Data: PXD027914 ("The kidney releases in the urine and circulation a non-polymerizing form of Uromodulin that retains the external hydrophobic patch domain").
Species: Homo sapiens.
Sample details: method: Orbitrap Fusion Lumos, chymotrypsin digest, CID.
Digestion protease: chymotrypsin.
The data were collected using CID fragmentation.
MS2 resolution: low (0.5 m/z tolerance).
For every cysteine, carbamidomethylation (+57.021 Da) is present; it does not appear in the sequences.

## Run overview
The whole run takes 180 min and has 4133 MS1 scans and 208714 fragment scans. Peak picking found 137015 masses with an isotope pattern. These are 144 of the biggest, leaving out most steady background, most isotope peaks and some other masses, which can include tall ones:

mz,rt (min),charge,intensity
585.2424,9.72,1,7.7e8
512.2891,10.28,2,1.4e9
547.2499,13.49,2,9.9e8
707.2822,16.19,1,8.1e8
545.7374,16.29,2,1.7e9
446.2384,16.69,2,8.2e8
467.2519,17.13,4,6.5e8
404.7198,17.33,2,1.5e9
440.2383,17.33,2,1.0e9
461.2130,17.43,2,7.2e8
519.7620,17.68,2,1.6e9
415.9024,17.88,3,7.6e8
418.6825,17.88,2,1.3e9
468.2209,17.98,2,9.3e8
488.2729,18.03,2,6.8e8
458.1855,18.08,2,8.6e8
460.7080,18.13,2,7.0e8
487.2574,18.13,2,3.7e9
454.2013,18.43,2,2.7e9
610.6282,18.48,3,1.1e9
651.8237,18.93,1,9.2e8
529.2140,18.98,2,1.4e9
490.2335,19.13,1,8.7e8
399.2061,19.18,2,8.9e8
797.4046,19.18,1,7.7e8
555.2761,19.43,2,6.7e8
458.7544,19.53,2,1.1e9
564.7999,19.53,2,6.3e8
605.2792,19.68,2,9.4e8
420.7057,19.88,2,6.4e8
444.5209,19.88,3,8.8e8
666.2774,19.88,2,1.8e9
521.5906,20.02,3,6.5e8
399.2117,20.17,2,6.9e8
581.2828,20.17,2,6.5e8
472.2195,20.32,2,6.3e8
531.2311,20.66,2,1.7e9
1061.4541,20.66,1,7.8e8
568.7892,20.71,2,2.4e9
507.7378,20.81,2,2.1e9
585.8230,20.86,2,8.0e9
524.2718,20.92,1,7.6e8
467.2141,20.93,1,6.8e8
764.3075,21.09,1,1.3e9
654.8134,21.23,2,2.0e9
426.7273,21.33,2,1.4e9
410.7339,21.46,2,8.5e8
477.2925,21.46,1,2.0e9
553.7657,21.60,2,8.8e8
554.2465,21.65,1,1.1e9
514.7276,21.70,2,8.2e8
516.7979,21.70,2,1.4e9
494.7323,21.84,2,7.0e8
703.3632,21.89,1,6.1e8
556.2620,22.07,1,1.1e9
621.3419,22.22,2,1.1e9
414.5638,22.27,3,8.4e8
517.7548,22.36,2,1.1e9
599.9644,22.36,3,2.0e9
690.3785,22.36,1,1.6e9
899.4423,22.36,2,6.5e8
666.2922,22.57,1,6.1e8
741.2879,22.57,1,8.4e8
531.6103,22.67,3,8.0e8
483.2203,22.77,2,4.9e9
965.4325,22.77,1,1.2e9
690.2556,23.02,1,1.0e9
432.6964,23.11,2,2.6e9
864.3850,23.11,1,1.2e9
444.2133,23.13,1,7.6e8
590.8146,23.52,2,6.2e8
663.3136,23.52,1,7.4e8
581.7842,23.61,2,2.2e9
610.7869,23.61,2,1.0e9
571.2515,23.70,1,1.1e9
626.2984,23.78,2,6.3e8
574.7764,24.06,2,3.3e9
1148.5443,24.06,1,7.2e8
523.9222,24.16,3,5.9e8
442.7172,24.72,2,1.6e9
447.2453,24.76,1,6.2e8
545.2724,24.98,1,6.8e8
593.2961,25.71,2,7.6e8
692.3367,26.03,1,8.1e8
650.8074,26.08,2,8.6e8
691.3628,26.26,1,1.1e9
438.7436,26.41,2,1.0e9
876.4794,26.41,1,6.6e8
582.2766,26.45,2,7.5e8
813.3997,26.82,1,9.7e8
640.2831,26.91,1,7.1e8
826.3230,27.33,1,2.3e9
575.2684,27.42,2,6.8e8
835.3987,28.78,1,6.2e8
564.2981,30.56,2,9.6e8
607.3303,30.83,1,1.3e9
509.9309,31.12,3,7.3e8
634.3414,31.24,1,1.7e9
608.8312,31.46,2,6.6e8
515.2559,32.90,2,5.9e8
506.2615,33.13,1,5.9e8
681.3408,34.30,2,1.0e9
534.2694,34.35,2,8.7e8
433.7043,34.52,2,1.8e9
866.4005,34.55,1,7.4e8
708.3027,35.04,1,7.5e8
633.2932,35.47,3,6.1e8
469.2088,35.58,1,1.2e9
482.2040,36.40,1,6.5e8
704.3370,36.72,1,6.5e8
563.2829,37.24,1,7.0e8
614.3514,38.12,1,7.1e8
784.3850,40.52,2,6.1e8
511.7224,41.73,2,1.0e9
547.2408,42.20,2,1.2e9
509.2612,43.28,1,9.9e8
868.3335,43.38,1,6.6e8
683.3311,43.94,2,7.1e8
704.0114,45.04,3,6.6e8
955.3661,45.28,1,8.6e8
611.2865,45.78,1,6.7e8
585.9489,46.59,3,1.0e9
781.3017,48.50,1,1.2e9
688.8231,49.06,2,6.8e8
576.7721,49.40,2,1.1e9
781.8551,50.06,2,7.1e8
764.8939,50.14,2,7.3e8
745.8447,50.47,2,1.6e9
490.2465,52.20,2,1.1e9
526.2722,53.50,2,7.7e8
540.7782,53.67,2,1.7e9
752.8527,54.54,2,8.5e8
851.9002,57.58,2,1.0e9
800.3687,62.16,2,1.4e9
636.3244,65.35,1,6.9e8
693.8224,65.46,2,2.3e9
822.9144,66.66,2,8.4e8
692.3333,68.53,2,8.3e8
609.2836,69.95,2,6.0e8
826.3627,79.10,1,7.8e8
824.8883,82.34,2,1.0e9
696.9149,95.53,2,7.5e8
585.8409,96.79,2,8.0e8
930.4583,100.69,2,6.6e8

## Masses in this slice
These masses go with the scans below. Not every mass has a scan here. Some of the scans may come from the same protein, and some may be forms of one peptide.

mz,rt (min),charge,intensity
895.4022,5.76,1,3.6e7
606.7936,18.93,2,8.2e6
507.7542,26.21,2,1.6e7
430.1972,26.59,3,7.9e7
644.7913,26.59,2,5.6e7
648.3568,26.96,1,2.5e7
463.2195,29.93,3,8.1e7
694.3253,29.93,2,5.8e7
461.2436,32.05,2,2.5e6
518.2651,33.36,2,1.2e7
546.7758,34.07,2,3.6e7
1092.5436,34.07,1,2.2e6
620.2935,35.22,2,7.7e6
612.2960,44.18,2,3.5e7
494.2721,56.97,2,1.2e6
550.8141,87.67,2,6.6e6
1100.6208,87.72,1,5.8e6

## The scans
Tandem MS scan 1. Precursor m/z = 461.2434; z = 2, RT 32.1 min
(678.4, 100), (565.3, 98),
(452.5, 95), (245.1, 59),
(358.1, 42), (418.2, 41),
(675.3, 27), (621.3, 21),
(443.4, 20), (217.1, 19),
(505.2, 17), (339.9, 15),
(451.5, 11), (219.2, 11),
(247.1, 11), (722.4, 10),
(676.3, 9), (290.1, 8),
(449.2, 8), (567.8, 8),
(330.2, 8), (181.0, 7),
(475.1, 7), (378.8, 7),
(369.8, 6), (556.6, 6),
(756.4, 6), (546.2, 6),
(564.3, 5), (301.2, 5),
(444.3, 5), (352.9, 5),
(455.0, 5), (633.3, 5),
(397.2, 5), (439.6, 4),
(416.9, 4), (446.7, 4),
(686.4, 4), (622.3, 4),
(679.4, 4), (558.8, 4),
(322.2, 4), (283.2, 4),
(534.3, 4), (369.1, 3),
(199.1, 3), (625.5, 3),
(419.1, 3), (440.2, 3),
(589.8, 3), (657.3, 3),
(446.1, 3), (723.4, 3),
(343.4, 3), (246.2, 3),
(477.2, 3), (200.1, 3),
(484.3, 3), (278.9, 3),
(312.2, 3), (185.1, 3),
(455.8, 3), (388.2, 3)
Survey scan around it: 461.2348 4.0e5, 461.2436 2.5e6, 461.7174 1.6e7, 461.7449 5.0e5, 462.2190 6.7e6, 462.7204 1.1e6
Ions assigned:
- b4-18, 283.2
- b4, 301.2
- y2, 322.2
- b5, 358.1
- precursor-18^2, 452.5
- y4-18, 546.2
- y4, 564.3
- y5, 621.3
- y5 M+1, 622.3
- y6, 722.4
- y6 M+1, 723.4
- b8, 756.4
Match: AGATGLERF, 99%
From: Collagen alpha-1(XV) chain (COL15A1, P39059)

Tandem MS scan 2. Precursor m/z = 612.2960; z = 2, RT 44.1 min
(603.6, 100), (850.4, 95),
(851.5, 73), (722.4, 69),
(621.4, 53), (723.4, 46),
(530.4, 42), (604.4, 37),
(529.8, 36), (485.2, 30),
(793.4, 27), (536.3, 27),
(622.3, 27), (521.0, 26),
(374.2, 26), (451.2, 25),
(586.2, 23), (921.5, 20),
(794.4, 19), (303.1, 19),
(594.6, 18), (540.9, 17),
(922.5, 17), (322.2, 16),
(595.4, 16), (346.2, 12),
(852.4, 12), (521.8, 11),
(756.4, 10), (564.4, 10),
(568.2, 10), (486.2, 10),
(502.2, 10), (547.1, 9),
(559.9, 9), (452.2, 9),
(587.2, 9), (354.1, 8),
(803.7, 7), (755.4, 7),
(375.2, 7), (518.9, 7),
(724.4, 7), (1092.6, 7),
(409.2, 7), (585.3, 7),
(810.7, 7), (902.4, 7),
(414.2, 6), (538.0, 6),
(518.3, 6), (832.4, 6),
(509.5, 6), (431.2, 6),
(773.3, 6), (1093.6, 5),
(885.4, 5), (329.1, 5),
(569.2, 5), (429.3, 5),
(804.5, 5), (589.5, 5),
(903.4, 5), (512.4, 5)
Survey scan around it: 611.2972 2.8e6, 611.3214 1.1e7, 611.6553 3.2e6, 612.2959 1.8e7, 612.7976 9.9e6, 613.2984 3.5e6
Compared with scan 1, the neutral mass is about 302.11 Da heavier. Shared peaks include scan 1's y2, y4, y5 and y6.
Ions assigned:
- b3, 303.1
- y2, 322.2
- a4, 346.2
- b4, 374.2
- b4 M+1, 375.2
- b5-17, 414.2
- b5, 431.2
- y3, 451.2
- y3 M+1, 452.2
- b6-17, 485.2
- b6-17 M+1, 486.2
- b6, 502.2
- y10^2, 518.3
- b11^2, 529.8
- y11^2, 547.1
- y4, 564.4
- b7-18, 585.3
- b7-17, 586.2
- b7-17 M+1, 587.2
- precursor-18^2, 603.6
- y5, 621.4
- y5 M+1, 622.3
- y6, 722.4
- b9-18, 755.4
- b9-17, 756.4
- b9, 773.3
- y7, 793.4
- y8-18, 832.4
- y8, 850.4
- b10-17, 885.4
- b10, 902.4
- y9, 921.5
- y11, 1092.6
- y11 M+1, 1093.6
Match: MGNAGATGLERF, 99%
From: Collagen alpha-1(XV) chain (COL15A1, P39059)

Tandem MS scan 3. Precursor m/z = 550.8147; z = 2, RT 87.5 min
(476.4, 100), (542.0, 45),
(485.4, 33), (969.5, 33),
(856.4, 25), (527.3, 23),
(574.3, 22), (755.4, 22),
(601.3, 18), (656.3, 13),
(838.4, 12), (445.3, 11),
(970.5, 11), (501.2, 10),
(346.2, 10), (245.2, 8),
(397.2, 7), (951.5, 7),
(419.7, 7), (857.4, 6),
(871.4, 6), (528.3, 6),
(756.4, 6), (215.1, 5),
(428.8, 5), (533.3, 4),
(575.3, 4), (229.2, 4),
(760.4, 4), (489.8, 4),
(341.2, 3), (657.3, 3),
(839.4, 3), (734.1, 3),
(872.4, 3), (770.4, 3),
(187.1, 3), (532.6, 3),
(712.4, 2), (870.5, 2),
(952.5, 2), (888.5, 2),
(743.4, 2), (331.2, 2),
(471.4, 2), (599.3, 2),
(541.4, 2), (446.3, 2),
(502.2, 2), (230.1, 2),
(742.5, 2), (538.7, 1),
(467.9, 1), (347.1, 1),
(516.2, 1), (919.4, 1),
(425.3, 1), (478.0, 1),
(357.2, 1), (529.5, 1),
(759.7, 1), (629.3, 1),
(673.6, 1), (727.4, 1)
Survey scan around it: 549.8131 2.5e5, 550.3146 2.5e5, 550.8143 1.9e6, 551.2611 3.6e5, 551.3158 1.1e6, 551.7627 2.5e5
Ions assigned:
- y2, 245.2
- b3, 341.2
- y3, 346.2
- y4, 445.3
- y4 M+1, 446.3
- b5, 527.3
- b5 M+1, 528.3
- precursor-18^2, 542.0
- y5, 574.3
- y5 M+1, 575.3
- b6, 656.3
- b6 M+1, 657.3
- b7, 755.4
- b7 M+1, 756.4
- y7, 760.4
- b8-18, 838.4
- b8, 856.4
- b8 M+1, 857.4
- y8-18, 870.5
- y8-17, 871.4
- y8-17 M+1, 872.4
- y8, 888.5
- b9-18, 951.5
- b9, 969.5
Match: IVQGEEVTLL, 99%
From: Collagen alpha-1(XV) chain (COL15A1, P39059)

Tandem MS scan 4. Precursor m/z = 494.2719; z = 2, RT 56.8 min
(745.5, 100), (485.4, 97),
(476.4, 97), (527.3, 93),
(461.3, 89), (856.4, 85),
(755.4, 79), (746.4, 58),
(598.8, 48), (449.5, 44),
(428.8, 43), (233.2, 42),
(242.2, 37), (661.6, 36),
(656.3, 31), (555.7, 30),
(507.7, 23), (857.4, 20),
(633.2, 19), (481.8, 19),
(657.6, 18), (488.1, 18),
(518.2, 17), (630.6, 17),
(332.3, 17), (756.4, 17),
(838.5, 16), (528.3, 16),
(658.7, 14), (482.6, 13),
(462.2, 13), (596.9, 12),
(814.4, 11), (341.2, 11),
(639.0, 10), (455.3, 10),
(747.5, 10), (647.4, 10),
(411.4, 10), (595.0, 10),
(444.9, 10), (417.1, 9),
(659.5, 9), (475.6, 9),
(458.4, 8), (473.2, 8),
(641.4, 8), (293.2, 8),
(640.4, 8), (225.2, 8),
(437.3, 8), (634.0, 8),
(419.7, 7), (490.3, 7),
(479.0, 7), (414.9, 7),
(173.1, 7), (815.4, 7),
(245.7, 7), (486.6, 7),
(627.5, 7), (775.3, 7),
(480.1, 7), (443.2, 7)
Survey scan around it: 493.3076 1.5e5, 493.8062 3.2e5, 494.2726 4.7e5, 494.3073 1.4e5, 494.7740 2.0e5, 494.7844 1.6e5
Compared with scan 3, this peptide measures about 113.09 Da lighter. Shared peaks include that scan's b3, b5, b6, b7 and b8. Shifted by that mass: scan 3's y3 to 233.2 (y2 here), y4 to 332.3 (y3 here), y5 to 461.3 (y4 here), y7 to 647.4 (y6 here), y8 to 775.3 (y7 here).
Ions assigned:
- y2, 233.2
- y3, 332.3
- b3, 341.2
- y4-18, 443.2
- y4, 461.3
- y4 M+1, 462.2
- precursor-18^2, 485.4
- b5, 527.3
- b5 M+1, 528.3
- y6, 647.4
- b6, 656.3
- b7, 755.4
- b7 M+1, 756.4
- y7, 775.3
- b8-18, 838.5
- b8, 856.4
Match: IVQGEEVTL, 90%; IQVGEEVTL, 5%
From: Collagen alpha-1(XV) chain (COL15A1, P39059)

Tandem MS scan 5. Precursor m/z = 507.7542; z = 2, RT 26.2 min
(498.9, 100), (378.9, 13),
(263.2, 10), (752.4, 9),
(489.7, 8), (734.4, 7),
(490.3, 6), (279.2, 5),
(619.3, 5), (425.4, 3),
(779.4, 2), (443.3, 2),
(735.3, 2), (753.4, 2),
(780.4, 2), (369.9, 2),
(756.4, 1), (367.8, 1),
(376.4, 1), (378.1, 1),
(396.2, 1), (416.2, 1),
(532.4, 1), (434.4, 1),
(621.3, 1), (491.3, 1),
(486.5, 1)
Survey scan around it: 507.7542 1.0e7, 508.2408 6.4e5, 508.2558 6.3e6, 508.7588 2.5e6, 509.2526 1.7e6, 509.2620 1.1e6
Ions assigned:
- y2, 263.2
- y6^2, 378.9
- b7^2, 425.4
- y7^2, 443.3
- precursor-18^2, 498.9
- y5, 619.3
- b6-18, 734.4
- b6, 752.4
- b6 M+1, 753.4
Match: EEHSRIPF, 99%
From: Collagen alpha-1(XV) chain (COL15A1, P39059)

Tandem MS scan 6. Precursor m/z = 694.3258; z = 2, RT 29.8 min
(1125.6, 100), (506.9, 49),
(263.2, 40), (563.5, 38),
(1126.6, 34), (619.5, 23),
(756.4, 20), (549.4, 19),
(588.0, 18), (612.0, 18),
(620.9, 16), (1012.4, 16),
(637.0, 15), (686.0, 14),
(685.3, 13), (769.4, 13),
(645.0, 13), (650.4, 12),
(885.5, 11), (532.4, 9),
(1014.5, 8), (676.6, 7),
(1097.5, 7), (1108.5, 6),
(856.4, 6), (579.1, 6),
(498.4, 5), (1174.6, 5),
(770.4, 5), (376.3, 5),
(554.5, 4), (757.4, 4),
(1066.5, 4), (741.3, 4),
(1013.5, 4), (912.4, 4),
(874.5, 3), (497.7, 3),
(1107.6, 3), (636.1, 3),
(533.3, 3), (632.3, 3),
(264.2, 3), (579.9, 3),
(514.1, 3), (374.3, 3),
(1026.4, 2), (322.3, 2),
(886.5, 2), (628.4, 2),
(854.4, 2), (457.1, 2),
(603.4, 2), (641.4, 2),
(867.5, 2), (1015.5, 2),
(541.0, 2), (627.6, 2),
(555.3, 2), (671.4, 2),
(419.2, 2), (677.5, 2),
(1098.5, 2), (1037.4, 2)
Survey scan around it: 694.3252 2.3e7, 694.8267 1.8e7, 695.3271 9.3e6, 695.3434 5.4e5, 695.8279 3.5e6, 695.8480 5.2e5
Against scan 5, this peptide measures about 373.14 Da heavier. Recurring here: scan 5's y2 and y5. Moved by the same mass, divided by the ion's charge: scan 5's b6 to 1125.6 (b9 here), b7^2 to 612.0 (b10^2 here).
Ions assigned:
- y2, 263.2
- b3, 374.3
- y3, 376.3
- b8^2, 506.9
- y4, 532.4
- y4 M+1, 533.3
- b9^2, 563.5
- y9^2, 588.0
- b10^2, 612.0
- y5, 619.5
- b5, 632.3
- y10^2, 645.0
- precursor-18^2, 685.3
- a6, 741.3
- y6, 756.4
- y6 M+1, 757.4
- b6, 769.4
- b6 M+1, 770.4
- b7, 856.4
- y7-18, 867.5
- y7, 885.5
- y7 M+1, 886.5
- b8, 1012.4
- b8 M+1, 1013.5
- y8, 1014.5
- y8 M+1, 1015.5
- a9, 1097.5
- b9-18, 1107.6
- b9-17, 1108.5
- b9, 1125.6
- b9 M+1, 1126.6
- y9, 1174.6
Match: VNCEEHSRIPF, 99%
From: Collagen alpha-1(XV) chain (COL15A1, P39059)

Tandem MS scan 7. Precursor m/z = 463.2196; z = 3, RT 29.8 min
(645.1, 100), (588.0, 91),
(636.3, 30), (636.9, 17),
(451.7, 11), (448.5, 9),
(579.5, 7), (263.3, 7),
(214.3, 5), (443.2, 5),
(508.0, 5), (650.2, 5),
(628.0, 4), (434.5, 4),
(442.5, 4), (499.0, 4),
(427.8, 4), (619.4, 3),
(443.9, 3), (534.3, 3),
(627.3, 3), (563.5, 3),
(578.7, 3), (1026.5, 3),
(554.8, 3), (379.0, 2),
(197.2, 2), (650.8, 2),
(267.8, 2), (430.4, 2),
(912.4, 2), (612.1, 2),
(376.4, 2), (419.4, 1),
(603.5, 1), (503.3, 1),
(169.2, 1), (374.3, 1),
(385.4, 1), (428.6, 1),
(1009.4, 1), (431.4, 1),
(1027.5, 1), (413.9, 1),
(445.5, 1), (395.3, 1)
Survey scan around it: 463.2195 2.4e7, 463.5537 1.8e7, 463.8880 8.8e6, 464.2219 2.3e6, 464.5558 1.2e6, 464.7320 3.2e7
Same neutral mass as scan 6, at another charge and at about the same time. Shared peaks include that scan's b9^2, y2, y5, y9^2 and y10^2.
Ions assigned:
- b2-17, 197.2
- b2, 214.3
- y2, 263.3
- y6^2, 379.0
- y7-18^2, 434.5
- y7^2, 443.2
- y8^2, 508.0
- b9^2, 563.5
- y9^2, 588.0
- y5, 619.4
- y10^2, 645.1
Match: VNCEEHSRIPF, 99%
From: Collagen alpha-1(XV) chain (COL15A1, P39059)

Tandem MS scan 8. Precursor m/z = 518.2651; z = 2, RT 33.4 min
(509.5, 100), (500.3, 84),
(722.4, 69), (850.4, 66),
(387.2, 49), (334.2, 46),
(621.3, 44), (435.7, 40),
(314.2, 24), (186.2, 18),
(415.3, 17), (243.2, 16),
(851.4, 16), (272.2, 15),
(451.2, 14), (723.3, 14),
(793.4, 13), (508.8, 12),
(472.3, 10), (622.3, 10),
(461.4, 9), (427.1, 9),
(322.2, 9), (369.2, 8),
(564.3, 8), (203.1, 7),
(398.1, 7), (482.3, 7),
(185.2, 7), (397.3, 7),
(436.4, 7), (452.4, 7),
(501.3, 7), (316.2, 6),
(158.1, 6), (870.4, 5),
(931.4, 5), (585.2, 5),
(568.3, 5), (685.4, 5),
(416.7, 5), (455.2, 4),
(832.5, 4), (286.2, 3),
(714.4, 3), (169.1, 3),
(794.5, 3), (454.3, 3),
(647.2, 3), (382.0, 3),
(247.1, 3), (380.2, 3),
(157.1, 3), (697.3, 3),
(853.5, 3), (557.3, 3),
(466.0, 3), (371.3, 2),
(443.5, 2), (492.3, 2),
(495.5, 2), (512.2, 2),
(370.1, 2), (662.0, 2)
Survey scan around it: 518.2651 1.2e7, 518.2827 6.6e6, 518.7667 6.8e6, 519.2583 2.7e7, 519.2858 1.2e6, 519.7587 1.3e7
Against scan 1, the neutral mass is about 114.04 Da heavier. Recurring here: scan 1's y2, y4, y5 and y6. Shifted by that mass: that scan's b4 to 415.3 (b5 here), b5 to 472.3 (b6 here), b8 to 870.4 (b9 here).
Ions assigned:
- a2, 158.1
- b2-17, 169.1
- b2, 186.2
- b3, 243.2
- a4, 286.2
- b4, 314.2
- y2, 322.2
- b5-17, 398.1
- b5, 415.3
- b9^2, 435.7
- y3, 451.2
- b6-18, 454.3
- b6-17, 455.2
- y9^2, 461.4
- b6, 472.3
- precursor-18^2, 509.5
- a7, 557.3
- y4, 564.3
- b7-17, 568.3
- b7, 585.2
- y5, 621.3
- y5 M+1, 622.3
- b8-17, 697.3
- b8, 714.4
- y6, 722.4
- y6 M+1, 723.3
- y7, 793.4
- y7 M+1, 794.5
- y8-18, 832.5
- y8, 850.4
- y8 M+1, 851.4
- b9-17, 853.5
- b9, 870.4
Match: NAGATGLERF, 99%
From: Collagen alpha-1(XV) chain (COL15A1, P39059)

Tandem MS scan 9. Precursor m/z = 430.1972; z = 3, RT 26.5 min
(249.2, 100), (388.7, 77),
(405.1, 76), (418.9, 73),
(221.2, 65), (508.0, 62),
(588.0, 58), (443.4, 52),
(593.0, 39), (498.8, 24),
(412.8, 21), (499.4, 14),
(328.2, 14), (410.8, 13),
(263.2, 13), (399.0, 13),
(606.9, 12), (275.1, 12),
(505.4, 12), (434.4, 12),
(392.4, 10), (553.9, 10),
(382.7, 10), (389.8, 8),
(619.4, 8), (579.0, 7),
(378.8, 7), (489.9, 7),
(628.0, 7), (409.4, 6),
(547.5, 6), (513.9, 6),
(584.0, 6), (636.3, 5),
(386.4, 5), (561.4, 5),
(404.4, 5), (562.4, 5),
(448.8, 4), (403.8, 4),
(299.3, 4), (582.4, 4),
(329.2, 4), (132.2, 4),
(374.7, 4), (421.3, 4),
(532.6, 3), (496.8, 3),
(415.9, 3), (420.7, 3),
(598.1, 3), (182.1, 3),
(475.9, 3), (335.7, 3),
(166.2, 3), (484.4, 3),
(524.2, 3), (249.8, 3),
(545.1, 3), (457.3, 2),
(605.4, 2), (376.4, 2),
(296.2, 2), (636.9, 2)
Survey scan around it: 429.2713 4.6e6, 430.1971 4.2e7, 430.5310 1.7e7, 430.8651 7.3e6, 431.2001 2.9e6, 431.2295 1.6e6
Against scan 7, the neutral mass is about 99.07 Da lighter. Shared peaks include scan 7's y2, y5, y7^2, y8^2 and y9^2.
Ions assigned:
- y1, 166.2
- y2, 263.2
- b2, 275.1
- y9^3, 392.4
- y7-18^2, 434.4
- y7^2, 443.4
- y8-18^2, 498.8
- y8^2, 508.0
- y9^2, 588.0
- y5, 619.4
Match: NCEEHSRIPF, 99%
From: Collagen alpha-1(XV) chain (COL15A1, P39059)

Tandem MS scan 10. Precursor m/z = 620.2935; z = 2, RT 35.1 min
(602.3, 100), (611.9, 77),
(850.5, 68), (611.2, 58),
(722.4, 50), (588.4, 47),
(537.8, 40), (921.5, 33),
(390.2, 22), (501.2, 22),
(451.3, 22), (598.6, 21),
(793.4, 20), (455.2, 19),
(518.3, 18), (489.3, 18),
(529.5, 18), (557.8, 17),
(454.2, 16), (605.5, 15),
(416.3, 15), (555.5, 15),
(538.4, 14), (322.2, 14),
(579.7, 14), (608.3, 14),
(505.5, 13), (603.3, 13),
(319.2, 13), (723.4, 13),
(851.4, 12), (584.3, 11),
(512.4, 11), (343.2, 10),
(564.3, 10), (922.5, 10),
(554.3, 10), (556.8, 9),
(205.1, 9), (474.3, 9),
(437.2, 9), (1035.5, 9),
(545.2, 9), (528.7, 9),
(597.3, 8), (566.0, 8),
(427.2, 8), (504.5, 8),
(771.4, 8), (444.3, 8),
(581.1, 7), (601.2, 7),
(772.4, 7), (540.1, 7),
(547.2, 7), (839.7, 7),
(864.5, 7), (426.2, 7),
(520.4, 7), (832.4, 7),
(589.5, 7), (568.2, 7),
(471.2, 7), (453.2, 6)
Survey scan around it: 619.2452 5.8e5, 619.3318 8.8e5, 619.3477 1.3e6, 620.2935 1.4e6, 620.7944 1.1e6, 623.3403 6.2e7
Against scan 2, this peptide measures about 15.99 Da heavier. The peaks in common include that scan's y2, y3, y4, y6, y7, y8 and y9. Moved by the same mass: scan 2's b3 to 319.2, b4 to 390.2.
Ions assigned:
- b2, 205.1
- b3, 319.2
- y2, 322.2
- b4, 390.2
- y8^2, 426.2
- y3, 451.3
- b6-17, 501.2
- y10^2 or b6, 518.3
- b11^2 or y11-18^2, 537.8
- y4, 564.3
- b7-18, 601.2
- precursor-18^2, 611.2
- y6, 722.4
- y6 M+1, 723.4
- b9-18, 771.4
- y7, 793.4
- y8-18, 832.4
- y8, 850.5
- y8 M+1, 851.4
- y9, 921.5
- y9 M+1, 922.5
- y10, 1035.5
Match: M(+15.99)GNAGATGLERF, 99%
From: Collagen alpha-1(XV) chain (COL15A1, P39059)

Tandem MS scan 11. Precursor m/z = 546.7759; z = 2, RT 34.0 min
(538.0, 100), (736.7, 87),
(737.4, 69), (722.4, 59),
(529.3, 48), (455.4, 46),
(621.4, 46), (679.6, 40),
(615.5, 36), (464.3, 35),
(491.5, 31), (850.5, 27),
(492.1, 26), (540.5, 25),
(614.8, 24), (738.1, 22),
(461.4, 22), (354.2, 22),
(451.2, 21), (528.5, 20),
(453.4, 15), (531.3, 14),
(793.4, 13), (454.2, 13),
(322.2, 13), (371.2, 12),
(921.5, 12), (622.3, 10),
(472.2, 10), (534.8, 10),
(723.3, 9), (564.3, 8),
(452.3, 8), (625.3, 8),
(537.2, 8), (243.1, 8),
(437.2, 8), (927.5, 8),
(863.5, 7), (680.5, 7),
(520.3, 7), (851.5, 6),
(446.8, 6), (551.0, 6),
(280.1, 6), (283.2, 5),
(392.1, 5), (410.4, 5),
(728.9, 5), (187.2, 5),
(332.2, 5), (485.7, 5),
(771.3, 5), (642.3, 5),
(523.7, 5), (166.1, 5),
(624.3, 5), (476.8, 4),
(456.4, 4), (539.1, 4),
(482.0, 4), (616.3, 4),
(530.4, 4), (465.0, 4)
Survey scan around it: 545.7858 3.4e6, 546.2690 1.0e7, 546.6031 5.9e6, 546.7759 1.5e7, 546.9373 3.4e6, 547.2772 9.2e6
Against scan 8, the neutral mass is about 57.02 Da heavier. Shared peaks include that scan's y2, y3, y4, y5, y6, y7, y8 and y9^2. Shifted by that mass: that scan's b2 to 243.1 (b3 here), b4 to 371.2 (b5 here), b5 to 472.2 (b6 here), b6 to 529.3 (b7 here), b7 to 642.3 (b8 here).
Ions assigned:
- y1, 166.1
- b3, 243.1
- b4-17, 283.2
- y2, 322.2
- b5-17, 354.2
- b5, 371.2
- y3, 451.2
- y3 M+1, 452.3
- y9^2, 461.4
- b10^2, 464.3
- b6, 472.2
- b7, 529.3
- b7 M+1, 530.4
- precursor-18^2, 538.0
- y4, 564.3
- y5, 621.4
- y5 M+1, 622.3
- b8-18, 624.3
- b8-17, 625.3
- b8, 642.3
- y6, 722.4
- y6 M+1, 723.3
- b9, 771.3
- y7, 793.4
- y8, 850.5
- y8 M+1, 851.5
- y9, 921.5
- b10, 927.5
Match: GNAGATGLERF, 99%
From: Collagen alpha-1(XV) chain (COL15A1, P39059)

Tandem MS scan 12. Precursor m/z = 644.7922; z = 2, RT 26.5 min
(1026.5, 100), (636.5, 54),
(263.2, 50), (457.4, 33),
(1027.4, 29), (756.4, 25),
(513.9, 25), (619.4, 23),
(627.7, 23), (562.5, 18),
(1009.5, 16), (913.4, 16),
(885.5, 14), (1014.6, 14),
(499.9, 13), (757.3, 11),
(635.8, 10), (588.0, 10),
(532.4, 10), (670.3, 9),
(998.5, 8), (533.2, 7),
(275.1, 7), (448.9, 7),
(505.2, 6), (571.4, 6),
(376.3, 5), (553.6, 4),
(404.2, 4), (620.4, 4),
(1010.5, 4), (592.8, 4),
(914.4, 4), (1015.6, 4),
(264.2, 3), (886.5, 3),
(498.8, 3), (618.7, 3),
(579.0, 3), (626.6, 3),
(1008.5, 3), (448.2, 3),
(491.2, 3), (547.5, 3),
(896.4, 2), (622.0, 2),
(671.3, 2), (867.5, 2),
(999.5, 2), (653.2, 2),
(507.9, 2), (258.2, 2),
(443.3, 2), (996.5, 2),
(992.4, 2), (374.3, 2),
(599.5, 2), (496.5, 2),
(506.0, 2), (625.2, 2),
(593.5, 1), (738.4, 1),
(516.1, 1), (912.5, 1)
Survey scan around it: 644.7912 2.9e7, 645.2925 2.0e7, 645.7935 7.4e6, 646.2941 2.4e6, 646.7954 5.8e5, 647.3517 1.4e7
Same neutral mass as scan 9, at another charge and at about the same time. Shared peaks include that scan's b2, y2, y5 and y9^2.
Ions assigned:
- y2, 263.2
- b2, 275.1
- y3, 376.3
- b3, 404.2
- b7^2, 457.4
- y8-18^2, 498.8
- a4, 505.2
- b8^2, 513.9
- y4, 532.4
- b4, 533.2
- b9^2, 562.5
- y9^2, 588.0
- y5, 619.4
- y5 M+1, 620.4
- precursor-18^2, 635.8
- b5, 670.3
- b5 M+1, 671.3
- y6, 756.4
- b6, 757.3
- y7, 885.5
- y7 M+1, 886.5
- b7-17, 896.4
- b7, 913.4
- b7 M+1, 914.4
- a8, 998.5
- b8-18, 1008.5
- b8-17, 1009.5
- b8-17 M+1, 1010.5
- y8, 1014.6
- y8 M+1, 1015.6
- b8, 1026.5
- b8 M+1, 1027.4
Match: NCEEHSRIPF, 99%
From: Collagen alpha-1(XV) chain (COL15A1, P39059)

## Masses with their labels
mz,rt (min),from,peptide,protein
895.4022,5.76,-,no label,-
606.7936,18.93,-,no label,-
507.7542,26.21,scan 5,EEHSRIPF,COL15A1
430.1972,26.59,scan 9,NCEEHSRIPF,COL15A1
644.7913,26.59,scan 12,NCEEHSRIPF,COL15A1
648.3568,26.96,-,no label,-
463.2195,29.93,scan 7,VNCEEHSRIPF,COL15A1
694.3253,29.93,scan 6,VNCEEHSRIPF,COL15A1
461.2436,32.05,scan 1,AGATGLERF,COL15A1
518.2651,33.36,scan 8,NAGATGLERF,COL15A1
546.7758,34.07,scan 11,GNAGATGLERF,COL15A1
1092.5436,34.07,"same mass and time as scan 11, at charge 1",GNAGATGLERF,COL15A1
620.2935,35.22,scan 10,M(+15.99)GNAGATGLERF,COL15A1
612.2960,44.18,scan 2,MGNAGATGLERF,COL15A1
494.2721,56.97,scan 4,IVQGEEVTL,COL15A1
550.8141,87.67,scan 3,IVQGEEVTLL,COL15A1
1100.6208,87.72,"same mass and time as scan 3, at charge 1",IVQGEEVTLL,COL15A1

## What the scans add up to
- Scans 1, 2, 3, 4, 5, 6, 7, 8, 9, 10, 11 and 12: 9 peptides of Collagen alpha-1(XV) chain (COL15A1, P39059). These scans cover residues 167-187 and 204-215 of its 1388 residues.